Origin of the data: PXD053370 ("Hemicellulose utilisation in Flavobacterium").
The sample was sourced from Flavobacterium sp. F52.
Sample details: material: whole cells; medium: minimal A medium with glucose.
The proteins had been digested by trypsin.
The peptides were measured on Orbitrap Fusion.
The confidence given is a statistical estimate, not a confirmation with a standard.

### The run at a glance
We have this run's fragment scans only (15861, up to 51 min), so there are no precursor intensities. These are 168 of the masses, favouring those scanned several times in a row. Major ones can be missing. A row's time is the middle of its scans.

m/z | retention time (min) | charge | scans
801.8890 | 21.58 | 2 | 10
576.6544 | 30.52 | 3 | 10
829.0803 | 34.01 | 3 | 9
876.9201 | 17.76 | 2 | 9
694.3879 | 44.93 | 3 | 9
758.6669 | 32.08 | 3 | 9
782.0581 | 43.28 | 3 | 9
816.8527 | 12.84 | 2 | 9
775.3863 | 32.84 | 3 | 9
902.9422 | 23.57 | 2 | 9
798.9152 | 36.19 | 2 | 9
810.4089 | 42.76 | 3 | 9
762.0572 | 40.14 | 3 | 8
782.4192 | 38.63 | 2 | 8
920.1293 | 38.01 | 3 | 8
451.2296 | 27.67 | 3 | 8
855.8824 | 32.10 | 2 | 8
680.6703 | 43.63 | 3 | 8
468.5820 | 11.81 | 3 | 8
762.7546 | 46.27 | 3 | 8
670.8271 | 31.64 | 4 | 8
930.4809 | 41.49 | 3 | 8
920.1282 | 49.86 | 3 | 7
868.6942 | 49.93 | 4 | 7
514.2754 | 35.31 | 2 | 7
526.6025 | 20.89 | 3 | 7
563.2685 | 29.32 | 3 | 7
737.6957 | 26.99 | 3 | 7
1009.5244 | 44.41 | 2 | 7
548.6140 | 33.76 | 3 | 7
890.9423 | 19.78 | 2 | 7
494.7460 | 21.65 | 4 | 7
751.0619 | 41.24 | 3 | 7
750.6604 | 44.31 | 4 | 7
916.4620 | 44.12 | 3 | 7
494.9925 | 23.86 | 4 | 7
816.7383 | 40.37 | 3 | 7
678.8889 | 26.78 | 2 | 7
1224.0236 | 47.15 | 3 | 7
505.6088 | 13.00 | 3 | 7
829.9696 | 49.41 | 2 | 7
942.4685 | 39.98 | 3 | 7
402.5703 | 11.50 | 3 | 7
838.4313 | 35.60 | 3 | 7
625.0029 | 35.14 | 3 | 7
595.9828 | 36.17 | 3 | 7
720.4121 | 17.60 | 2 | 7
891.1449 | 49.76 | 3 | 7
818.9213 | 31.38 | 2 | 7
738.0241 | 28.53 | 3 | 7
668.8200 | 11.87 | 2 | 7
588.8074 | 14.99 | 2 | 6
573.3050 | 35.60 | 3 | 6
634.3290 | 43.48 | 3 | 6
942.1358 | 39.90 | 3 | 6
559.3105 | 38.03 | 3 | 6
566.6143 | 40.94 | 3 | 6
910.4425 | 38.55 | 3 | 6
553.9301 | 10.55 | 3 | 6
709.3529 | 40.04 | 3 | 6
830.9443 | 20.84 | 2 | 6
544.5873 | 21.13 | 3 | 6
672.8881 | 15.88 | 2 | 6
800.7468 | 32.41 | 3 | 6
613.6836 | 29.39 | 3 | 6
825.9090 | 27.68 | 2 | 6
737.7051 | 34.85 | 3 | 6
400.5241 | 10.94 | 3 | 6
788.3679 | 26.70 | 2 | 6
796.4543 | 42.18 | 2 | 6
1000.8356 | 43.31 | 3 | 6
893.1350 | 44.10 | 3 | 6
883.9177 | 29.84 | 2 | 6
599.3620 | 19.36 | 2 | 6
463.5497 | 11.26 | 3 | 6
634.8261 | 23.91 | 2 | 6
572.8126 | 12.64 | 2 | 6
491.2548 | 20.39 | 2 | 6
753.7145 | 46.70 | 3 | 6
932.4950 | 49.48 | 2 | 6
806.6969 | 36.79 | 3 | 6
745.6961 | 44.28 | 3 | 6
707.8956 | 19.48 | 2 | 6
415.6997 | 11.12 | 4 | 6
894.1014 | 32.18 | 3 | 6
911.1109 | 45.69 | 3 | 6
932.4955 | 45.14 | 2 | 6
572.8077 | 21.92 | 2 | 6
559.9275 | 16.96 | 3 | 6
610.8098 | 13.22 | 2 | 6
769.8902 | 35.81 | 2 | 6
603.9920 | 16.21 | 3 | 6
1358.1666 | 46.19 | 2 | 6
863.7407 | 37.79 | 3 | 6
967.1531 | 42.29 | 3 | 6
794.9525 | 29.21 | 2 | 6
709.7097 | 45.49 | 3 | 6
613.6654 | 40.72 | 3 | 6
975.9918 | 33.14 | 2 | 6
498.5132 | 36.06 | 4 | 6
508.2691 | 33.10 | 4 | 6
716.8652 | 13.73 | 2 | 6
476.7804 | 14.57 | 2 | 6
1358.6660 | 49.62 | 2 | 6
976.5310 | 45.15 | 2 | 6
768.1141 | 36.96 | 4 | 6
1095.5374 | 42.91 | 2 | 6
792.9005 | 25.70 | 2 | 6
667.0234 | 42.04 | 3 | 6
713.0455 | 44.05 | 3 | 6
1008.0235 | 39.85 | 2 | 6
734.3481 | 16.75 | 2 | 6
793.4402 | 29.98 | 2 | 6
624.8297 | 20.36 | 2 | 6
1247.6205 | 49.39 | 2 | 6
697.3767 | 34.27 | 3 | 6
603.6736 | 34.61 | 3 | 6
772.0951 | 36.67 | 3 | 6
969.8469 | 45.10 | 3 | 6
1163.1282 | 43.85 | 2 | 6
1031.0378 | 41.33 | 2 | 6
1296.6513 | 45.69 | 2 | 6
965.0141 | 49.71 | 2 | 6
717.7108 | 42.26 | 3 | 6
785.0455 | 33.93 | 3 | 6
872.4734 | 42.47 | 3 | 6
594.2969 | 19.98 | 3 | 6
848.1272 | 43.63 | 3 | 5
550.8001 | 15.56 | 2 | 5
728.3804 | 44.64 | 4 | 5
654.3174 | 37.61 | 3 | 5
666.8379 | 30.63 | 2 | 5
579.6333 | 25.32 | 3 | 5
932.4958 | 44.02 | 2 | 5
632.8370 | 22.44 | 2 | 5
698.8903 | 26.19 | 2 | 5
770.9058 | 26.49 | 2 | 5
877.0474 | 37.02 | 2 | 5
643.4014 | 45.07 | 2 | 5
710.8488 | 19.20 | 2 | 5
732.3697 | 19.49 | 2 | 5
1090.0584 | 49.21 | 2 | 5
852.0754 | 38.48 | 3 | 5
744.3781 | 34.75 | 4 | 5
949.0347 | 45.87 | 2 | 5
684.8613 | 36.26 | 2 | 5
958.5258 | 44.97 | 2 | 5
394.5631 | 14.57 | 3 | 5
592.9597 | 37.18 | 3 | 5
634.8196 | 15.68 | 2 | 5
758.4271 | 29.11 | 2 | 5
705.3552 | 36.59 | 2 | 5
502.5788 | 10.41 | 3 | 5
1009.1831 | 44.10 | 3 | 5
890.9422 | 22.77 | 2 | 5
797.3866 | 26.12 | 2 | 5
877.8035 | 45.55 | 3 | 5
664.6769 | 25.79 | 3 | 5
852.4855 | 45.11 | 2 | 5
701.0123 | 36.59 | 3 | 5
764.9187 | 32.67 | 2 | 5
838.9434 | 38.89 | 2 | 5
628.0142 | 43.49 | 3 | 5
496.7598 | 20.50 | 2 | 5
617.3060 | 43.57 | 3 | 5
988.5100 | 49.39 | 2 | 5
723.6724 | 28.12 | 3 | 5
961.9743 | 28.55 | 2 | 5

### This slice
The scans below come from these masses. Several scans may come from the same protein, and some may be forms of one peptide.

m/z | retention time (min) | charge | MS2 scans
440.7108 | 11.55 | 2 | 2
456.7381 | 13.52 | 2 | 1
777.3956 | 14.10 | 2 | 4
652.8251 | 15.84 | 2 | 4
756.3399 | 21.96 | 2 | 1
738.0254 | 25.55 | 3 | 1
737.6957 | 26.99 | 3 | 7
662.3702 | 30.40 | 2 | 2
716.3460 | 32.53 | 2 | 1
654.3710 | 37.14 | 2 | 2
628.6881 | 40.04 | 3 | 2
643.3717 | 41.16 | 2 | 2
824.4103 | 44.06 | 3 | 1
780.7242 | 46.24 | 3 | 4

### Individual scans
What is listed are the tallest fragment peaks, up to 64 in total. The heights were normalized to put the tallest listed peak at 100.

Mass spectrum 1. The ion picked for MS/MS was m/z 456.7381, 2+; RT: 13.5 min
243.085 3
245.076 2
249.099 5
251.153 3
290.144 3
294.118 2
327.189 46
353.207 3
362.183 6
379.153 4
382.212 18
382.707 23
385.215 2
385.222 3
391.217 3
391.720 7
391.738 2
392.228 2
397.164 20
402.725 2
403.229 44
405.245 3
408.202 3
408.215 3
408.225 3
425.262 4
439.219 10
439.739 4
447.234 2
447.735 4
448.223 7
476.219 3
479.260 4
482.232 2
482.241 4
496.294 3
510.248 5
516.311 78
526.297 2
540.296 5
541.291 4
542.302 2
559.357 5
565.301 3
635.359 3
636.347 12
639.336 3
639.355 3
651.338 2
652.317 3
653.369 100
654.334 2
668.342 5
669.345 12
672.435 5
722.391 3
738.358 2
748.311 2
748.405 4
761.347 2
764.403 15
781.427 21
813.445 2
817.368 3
Labelled peaks: y2 290.144, y5++ 327.189, b3-H2O 379.153, y6-H2O++ 382.212, y6-NH3++ 382.707, y3-H2O 385.222, y6++ 391.217, b3 397.164, y3 403.229, precursor-H2O++ 447.735, precursor-NH3++ 448.223, int HIID 479.260, b4 510.248, y4 516.311, y5-H2O 635.359, y5-NH3 636.347, y5 653.369, b6 738.358, y6-NH3 764.403, y6 781.427
Candidate: MQHIIDR - 0.99

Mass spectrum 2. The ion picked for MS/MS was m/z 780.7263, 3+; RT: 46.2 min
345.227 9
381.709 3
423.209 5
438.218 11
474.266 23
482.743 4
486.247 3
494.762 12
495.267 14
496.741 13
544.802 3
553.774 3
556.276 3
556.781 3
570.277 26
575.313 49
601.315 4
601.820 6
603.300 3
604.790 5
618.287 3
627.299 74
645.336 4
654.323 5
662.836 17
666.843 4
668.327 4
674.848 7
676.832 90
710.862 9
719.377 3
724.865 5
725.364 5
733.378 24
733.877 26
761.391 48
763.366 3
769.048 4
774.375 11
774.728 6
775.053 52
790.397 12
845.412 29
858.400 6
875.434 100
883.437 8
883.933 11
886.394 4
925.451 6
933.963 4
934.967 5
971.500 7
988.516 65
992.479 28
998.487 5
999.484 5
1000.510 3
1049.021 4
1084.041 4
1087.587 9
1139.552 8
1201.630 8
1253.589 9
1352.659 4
Labelled peaks: y3 345.227, b7++ 423.209, y7++ 438.218, y4 474.266, y8-NH3++ 486.247, y8++ 494.762, y8++ isotope 495.267, b8++ 496.741, b9++ 570.277, y5 575.313, y10++ 601.315, y10++ isotope 601.820, b10-H2O++ 618.287, b10++ 627.299, b5 645.336, b11-NH3++ 668.327, y11++ 674.848, b11++ 676.832, b12-NH3++ 724.865, b12-NH3++ isotope 725.364, b12++ 733.378, b12++ isotope 733.877, y6 761.391, b6 774.375, precursor-H2O+++ 774.728, precursor-NH3+++ 775.053, b13++ 790.397, b7 845.412, y7-NH3 858.400, y7 875.434, b14++ 883.437, b14++ isotope 883.933, b15-NH3++ 925.451, b15++ 933.963, y8-NH3 971.500, y8 988.516, b8 992.479, b16++ 998.487, y9 1087.587, b9 1139.552, y10 1201.630, b10 1253.589, b11 1352.659
Candidate: RPDYIEAFFNVINWTEVAR - 0.99

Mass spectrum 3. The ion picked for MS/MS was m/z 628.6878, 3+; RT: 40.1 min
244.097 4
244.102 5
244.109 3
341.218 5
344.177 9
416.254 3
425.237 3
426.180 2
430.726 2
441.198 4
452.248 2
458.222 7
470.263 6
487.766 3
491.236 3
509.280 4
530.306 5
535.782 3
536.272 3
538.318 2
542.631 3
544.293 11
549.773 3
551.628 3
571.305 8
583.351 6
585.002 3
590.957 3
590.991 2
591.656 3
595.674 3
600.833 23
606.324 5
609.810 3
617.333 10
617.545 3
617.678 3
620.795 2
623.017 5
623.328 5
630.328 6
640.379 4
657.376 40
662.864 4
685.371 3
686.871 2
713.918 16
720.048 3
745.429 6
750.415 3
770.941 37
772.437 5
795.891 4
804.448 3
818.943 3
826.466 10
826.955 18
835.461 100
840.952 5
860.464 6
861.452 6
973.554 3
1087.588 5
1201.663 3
Labelled peaks: int NIL 341.218, b3 344.177, y8++ 430.726, b4-NH3 441.198, b4 458.222, y5 530.306, y10-NH3++ 535.782, y10++ 544.293, b5 571.305, y11++ 600.833, y6 617.333, precursor-NH3+++ 623.017, y12++ 657.376, y13++ 713.918, y7 745.429, y14++ 770.941, y15-NH3++ 826.955, y15++ 835.461, y10 1087.588
Candidate: TIENILINLDKSNAAVR - 0.99

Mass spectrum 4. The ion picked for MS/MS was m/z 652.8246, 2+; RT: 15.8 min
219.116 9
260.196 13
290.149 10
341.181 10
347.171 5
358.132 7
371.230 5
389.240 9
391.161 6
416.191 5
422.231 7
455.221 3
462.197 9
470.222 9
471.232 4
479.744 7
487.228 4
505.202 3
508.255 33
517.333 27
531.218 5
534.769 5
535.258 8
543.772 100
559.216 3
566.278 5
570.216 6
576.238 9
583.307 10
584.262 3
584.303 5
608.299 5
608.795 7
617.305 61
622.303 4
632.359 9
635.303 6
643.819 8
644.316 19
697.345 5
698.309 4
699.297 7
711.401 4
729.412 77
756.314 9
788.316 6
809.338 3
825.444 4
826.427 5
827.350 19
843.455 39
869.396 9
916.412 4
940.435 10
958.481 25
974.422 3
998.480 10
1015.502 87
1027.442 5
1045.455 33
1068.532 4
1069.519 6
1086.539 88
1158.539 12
Labelled peaks: y2 260.196, b3 290.149, int PDK 341.181, b4 347.171, int AGDN 358.132, y3-H2O 371.230, y3 389.240, int FAGD 391.161, y7++ 422.231, int NPDK 455.221, b5 462.197, int PDKE 470.222, y8-NH3++ 471.232, y8++ 479.744, y9++ 508.255, y4 517.333, y10-H2O++ 534.769, y10-NH3++ 535.258, y10++ 543.772, b6-NH3 559.216, b6 576.238, int PDKEL 583.307, y11-H2O++ 608.299, y11-NH3++ 608.795, y11++ 617.305, y5 632.359, precursor-H2O++ 643.819, precursor-NH3++ 644.316, y6-H2O 711.401, y6 729.412, b8 788.316, y7-H2O 825.444, y7-NH3 826.427, y7 843.455, b9 916.412, y8 958.481, y9-NH3 998.480, y9 1015.502, b10-H2O 1027.442, b10 1045.455, y10-H2O 1068.532, y10-NH3 1069.519, y10 1086.539, b11 1158.539
Candidate: AFAGDNPDKELK - 0.99

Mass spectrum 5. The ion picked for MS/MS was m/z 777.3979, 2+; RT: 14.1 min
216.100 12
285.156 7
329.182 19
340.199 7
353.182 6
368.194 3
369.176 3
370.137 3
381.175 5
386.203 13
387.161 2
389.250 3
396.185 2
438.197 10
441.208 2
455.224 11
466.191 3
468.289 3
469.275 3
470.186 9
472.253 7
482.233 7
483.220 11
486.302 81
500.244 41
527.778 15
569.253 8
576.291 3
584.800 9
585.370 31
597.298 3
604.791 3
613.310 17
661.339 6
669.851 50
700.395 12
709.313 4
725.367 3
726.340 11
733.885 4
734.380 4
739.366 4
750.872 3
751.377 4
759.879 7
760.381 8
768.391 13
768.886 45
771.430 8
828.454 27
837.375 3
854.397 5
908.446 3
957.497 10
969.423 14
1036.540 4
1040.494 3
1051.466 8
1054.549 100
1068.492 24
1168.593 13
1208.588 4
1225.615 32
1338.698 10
Labelled peaks: -
Candidate: no peptide assigned

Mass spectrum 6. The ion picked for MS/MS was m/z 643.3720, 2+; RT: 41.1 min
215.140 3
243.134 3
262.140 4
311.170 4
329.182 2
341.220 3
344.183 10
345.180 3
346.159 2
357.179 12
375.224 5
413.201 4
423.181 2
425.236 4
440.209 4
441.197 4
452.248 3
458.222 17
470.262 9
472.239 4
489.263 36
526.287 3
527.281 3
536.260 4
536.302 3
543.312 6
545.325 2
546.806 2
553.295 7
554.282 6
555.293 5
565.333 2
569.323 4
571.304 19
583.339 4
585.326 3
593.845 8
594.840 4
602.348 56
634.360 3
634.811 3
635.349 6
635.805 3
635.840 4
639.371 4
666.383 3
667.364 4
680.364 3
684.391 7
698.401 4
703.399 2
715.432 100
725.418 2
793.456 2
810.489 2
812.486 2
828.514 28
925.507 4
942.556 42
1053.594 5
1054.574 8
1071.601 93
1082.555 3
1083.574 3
Against scan 3, this peptide measures about 598.31 Da lighter. Shared peaks include scan 3's b3, b4 and b5. Shifted by that mass, divided by the ion's charge: that scan's y10 to 489.263 (y4 here), y15++ to 536.302 (y9++ here).
Labelled peaks: b2 215.140, int IE 243.134, y2 262.140, b3 344.183, y3 375.224, b4-H2O 440.209, b4-NH3 441.197, b4 458.222, int IENI 470.262, y4-NH3 472.239, y4 489.263, y9++ 536.302, a5 543.312, b5-H2O 553.295, b5-NH3 554.282, b5 571.304, y5-NH3 585.326, y5 602.348, precursor-H2O++ 634.360, b6-H2O 666.383, b6-NH3 667.364, b6 684.391, y6-NH3 698.401, y6 715.432, y7 828.514, y8 942.556, y9-H2O 1053.594, y9-NH3 1054.574, y9 1071.601
Candidate: TIENILINLDK - 0.99

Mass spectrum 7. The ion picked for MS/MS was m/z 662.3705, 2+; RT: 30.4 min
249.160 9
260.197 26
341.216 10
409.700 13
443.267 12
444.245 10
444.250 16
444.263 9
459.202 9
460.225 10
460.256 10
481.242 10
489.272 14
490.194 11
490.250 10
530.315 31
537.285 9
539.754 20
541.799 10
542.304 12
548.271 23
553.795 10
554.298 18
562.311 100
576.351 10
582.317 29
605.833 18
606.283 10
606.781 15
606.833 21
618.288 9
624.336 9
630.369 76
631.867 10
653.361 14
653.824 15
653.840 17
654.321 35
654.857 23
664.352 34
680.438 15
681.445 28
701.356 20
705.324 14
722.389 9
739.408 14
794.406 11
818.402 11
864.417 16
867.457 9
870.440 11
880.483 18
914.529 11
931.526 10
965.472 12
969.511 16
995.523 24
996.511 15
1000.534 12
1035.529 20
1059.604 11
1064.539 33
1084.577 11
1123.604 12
Labelled peaks: y2 260.197, b7++ 409.700, b4 444.245, int DNM[Oxidation]L 490.194, y9-CH4SO++ 530.315, y9-NH3++ 553.795, y9++ 562.311, precursor-CH4SO++ 630.369, precursor-H2O++ 653.361, b6 705.324, b7 818.402, y7 880.483, y8-CH4SO 931.526, b8 965.472, y8 995.523, b9 1064.539, y9 1123.604
Candidate: SIKDNM[Oxidation]LFVLK - 0.99

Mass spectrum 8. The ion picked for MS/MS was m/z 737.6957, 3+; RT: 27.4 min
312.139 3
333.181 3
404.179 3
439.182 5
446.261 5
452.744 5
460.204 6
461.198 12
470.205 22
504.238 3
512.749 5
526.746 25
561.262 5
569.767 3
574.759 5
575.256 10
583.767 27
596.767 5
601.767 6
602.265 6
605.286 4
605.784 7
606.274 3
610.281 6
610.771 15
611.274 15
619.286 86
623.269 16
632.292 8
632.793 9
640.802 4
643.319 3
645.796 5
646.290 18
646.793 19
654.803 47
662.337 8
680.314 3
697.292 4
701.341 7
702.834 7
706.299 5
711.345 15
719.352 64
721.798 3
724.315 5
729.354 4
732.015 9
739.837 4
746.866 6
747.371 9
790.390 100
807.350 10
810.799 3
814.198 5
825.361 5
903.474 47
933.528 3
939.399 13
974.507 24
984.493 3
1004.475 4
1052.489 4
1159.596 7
Labelled peaks: b5++ 312.139, y3 333.181, b7-H2O++ 404.179, y4 446.261, b4 460.204, b8-H2O++ 461.198, b8++ 470.205, b9++ 526.746, b10-H2O++ 574.759, b10-NH3++ 575.256, b10++ 583.767, b11-H2O++ 610.281, b11-NH3++ 610.771, b11-NH3++ isotope 611.274, b11++ 619.286, b5 623.269, b12-H2O++ 645.796, b12-NH3++ 646.290, b12-NH3++ isotope 646.793, b12++ 654.803, y6 662.337, y7-H2O 701.341, b13-NH3++ 702.834, b6-H2O 706.299, b13++ 711.345, y7 719.352, b6 724.315, precursor-NH3+++ 732.015, b14++ 746.866, b14++ isotope 747.371, y8 790.390, b7-H2O 807.350, b7 825.361, y9 903.474, b8 939.399, y10 974.507, b19++ 1004.475, b9 1052.489, y12 1159.596
Candidate: HHNAYTTNLNAAIAGTDLEGK - 0.99

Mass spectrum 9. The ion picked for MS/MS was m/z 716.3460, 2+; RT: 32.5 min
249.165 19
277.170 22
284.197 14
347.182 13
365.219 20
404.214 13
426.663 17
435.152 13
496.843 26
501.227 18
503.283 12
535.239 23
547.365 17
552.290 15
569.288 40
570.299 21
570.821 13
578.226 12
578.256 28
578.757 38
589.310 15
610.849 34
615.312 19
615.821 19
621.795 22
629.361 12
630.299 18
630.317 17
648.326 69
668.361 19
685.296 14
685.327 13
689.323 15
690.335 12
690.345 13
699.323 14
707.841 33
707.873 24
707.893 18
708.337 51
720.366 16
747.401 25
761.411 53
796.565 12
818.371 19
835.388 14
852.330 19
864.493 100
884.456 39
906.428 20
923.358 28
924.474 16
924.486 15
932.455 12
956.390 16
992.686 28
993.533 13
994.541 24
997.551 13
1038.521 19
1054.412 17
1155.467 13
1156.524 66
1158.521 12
Labelled peaks: b5 501.227, y10-NH3++ 621.795, y10++ 630.299, y5 689.323, precursor-NH3++ 707.841, precursor-NH3++ isotope 708.337, y6 818.371
Candidate: ATQEAIEMYTFK - 0.90

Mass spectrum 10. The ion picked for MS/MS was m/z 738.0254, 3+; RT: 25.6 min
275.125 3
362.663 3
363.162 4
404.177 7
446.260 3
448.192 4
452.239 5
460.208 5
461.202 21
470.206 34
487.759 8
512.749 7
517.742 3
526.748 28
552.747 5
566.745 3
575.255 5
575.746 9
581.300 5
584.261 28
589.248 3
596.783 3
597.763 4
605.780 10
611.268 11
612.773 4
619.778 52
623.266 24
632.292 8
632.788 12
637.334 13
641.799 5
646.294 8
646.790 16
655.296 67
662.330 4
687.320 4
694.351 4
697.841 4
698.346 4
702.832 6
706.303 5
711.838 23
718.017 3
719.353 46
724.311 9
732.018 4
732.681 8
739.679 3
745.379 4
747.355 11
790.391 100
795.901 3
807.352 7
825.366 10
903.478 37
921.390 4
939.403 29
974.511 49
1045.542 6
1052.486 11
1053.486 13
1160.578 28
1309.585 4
Against scan 8, the neutral mass is about 0.99 Da heavier. Recurring here: scan 8's b9, b9++, y4, y6, y7, y8, y9 and y10. Shifted by that mass, divided by the ion's charge: scan 8's b10++ to 584.261, b11++ to 619.778, b12++ to 655.296, b13++ to 711.838, b14++ to 747.355.
Labelled peaks: b2 275.125, b6++ 362.663, b7-H2O++ 404.177, y4 446.260, y9++ 452.239, b4 460.208, b8-H2O++ 461.202, b8++ 470.206, y10++ 487.759, b9-H2O++ 517.742, b9++ 526.748, b10-H2O++ 575.255, b10-NH3++ 575.746, b10++ 584.261, b11-NH3++ 611.268, b11++ 619.778, b5 623.266, y13++ 637.334, b12-H2O++ 646.294, b12-NH3++ 646.790, b12++ 655.296, y6 662.330, y14++ 694.351, b13-H2O++ 702.832, b6-H2O 706.303, b13++ 711.838, y7 719.353, b6 724.311, precursor-H2O+++ 732.018, b14++ 747.355, y8 790.391, b7-H2O 807.352, b7 825.366, y9 903.478, b8-H2O 921.390, b8 939.403, y10 974.511, y11 1045.542, b9 1052.486, b9 isotope 1053.486, y12 1160.578, b12 1309.585
Candidate: HHNAYTTNLN[Deamidated]AAIAGTDLEGK - 0.99

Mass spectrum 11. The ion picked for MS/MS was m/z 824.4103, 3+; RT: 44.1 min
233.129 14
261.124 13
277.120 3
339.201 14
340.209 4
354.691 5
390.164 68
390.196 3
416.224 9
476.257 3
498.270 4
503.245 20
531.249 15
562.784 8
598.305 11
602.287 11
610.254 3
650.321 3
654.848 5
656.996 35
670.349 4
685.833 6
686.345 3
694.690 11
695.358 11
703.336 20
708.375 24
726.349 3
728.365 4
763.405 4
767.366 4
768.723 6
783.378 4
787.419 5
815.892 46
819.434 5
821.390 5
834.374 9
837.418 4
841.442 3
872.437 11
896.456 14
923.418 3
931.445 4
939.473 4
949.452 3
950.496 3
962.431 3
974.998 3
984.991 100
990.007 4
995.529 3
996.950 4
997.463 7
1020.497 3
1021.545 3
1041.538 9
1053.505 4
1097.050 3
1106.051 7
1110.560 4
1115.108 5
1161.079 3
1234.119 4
Labelled peaks: a2 233.129, b2 261.124, int FE 277.120, int LPQ 339.201, y6++ 354.691, b3 390.164, b4 503.245, y11++ 650.321, int PQLPYA 670.349, y12++ 685.833, y18+++ 694.690, y6 708.375, b6 728.365, y13++ 767.366, y14++ 815.892, y7 837.418, b7 841.442, y15++ 872.437, y8 950.496, y17++ 984.991, y9 1021.545, y18++ 1041.538, y19-H2O++ 1097.050, y19++ 1106.051
Candidate: [Acetyl]-AFELPQLPYAYDALEPHIDAR - 0.99

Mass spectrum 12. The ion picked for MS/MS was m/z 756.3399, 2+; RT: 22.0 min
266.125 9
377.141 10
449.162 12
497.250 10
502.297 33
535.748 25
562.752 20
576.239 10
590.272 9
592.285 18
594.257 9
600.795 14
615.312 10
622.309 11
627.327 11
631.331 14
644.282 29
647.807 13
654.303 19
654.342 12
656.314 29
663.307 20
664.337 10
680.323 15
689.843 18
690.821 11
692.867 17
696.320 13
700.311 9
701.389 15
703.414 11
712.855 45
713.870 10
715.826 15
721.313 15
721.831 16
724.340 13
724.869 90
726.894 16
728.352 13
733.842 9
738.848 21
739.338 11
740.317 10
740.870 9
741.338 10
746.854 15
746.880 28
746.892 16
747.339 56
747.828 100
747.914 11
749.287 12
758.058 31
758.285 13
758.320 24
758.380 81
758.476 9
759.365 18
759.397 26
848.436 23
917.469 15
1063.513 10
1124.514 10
Labelled peaks: int FDN 377.141, b4 449.162, y4 502.297, y11-H2O++ 654.303, y11++ 663.307, y6 701.389, precursor-CH4SO++ 724.340, precursor-H2O++ 747.339, precursor-NH3++ 747.828, y9 1063.513
Candidate: ADFDNTM[Oxidation]AQEVVR - 0.90

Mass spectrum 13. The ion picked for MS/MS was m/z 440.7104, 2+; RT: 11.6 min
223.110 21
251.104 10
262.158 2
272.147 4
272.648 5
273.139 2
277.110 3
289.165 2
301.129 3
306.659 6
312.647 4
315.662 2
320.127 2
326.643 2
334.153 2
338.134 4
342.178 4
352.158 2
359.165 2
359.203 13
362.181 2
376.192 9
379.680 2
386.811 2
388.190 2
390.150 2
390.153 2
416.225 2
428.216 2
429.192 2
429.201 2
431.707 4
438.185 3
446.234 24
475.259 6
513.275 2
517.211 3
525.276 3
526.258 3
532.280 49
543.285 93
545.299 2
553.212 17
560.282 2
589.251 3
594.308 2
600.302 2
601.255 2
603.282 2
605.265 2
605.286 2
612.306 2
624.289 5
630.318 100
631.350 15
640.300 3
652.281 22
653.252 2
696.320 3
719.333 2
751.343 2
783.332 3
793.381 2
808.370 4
Labelled peaks: a2 223.110, b2 251.104, y5++ 272.147, y6-H2O++ 306.659, y6++ 315.662, b3 338.134, y3-NH3 342.178, y3 359.203, y7-H2O++ 388.190, precursor-H2O++ 431.707, y4 446.234, y5-H2O 525.276, y5-NH3 526.258, y5 543.285, b6-H2O 601.255, y6-H2O 612.306, y6 630.318, y7 793.381
Candidate: SYSPSPSR - 0.99

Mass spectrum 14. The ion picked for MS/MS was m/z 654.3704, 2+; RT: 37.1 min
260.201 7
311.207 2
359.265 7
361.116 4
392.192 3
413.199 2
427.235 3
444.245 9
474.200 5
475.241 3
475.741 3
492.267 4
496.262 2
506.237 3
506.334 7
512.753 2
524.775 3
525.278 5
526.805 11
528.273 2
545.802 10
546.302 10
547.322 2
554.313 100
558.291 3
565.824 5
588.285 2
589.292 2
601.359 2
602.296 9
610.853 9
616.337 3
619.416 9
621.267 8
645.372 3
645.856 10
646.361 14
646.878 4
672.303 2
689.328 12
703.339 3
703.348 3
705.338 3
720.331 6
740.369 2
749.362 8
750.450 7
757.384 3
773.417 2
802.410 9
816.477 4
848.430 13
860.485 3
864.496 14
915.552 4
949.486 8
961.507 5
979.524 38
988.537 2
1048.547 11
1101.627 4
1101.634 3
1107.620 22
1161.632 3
Compared with scan 7, this peptide measures about 16.00 Da lighter. Shared peaks include that scan's b4 and y2. Shifted by that mass: that scan's b6 to 689.328, b7 to 802.410, b8 to 949.486, b9 to 1048.547, y7 to 864.496.
Labelled peaks: y2 260.201, b3-H2O 311.207, y3 359.265, int DNM 361.116, b4 444.245, int DNML 474.200, b8++ 475.241, b8++ isotope 475.741, y4 506.334, b9++ 524.775, y9-NH3++ 545.802, y9-NH3++ isotope 546.302, y9++ 554.313, b5 558.291, y10++ 610.853, y5 619.416, precursor-H2O++ 645.372, precursor-NH3++ 645.856, precursor-NH3++ isotope 646.361, b6-NH3 672.303, b6 689.328, y6 750.450, b7 802.410, y7 864.496, b8 949.486, y8-H2O 961.507, y8 979.524, b9 1048.547, y9 1107.620, b10 1161.632
Candidate: SIKDNMLFVLK - 0.99

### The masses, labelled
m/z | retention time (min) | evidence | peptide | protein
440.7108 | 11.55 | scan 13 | SYSPSPSR | -
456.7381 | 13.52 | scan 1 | MQHIIDR | pepT
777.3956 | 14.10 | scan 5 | not assigned | -
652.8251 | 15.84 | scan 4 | AFAGDNPDKELK | secD
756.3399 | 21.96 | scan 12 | ADFDNTM[Oxidation]AQEVVR | -
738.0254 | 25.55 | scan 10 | HHNAYTTNLN[Deamidated]AAIAGTDLEGK | Superoxide dismutase (A0A444W2F7)
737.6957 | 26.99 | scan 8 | HHNAYTTNLNAAIAGTDLEGK | Superoxide dismutase (A0A444W2F7)
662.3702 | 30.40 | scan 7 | SIKDNM[Oxidation]LFVLK | -
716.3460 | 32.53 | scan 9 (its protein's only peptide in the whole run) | ATQEAIEMYTFK | Geranylgeranyl diphosphate synthase, type II (A0ABY0LA41) (rests on one peptide)
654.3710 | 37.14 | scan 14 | SIKDNMLFVLK | -
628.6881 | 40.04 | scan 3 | TIENILINLDKSNAAVR | Superoxide dismutase (A0A444W2F7)
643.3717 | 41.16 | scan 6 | TIENILINLDK | Superoxide dismutase (A0A444W2F7)
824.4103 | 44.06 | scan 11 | [Acetyl]-AFELPQLPYAYDALEPHIDAR | Superoxide dismutase (A0A444W2F7)
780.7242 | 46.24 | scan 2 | RPDYIEAFFNVINWTEVAR | Superoxide dismutase (A0A444W2F7)

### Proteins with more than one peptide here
- Scans 2, 3, 6, 8, 10 and 11: 5 peptides of Superoxide dismutase (NU08_0729, A0A444W2F7, Flavobacterium anhuiense). These scans cover residues 2-22, 31-68 and 179-197 of its 203 residues.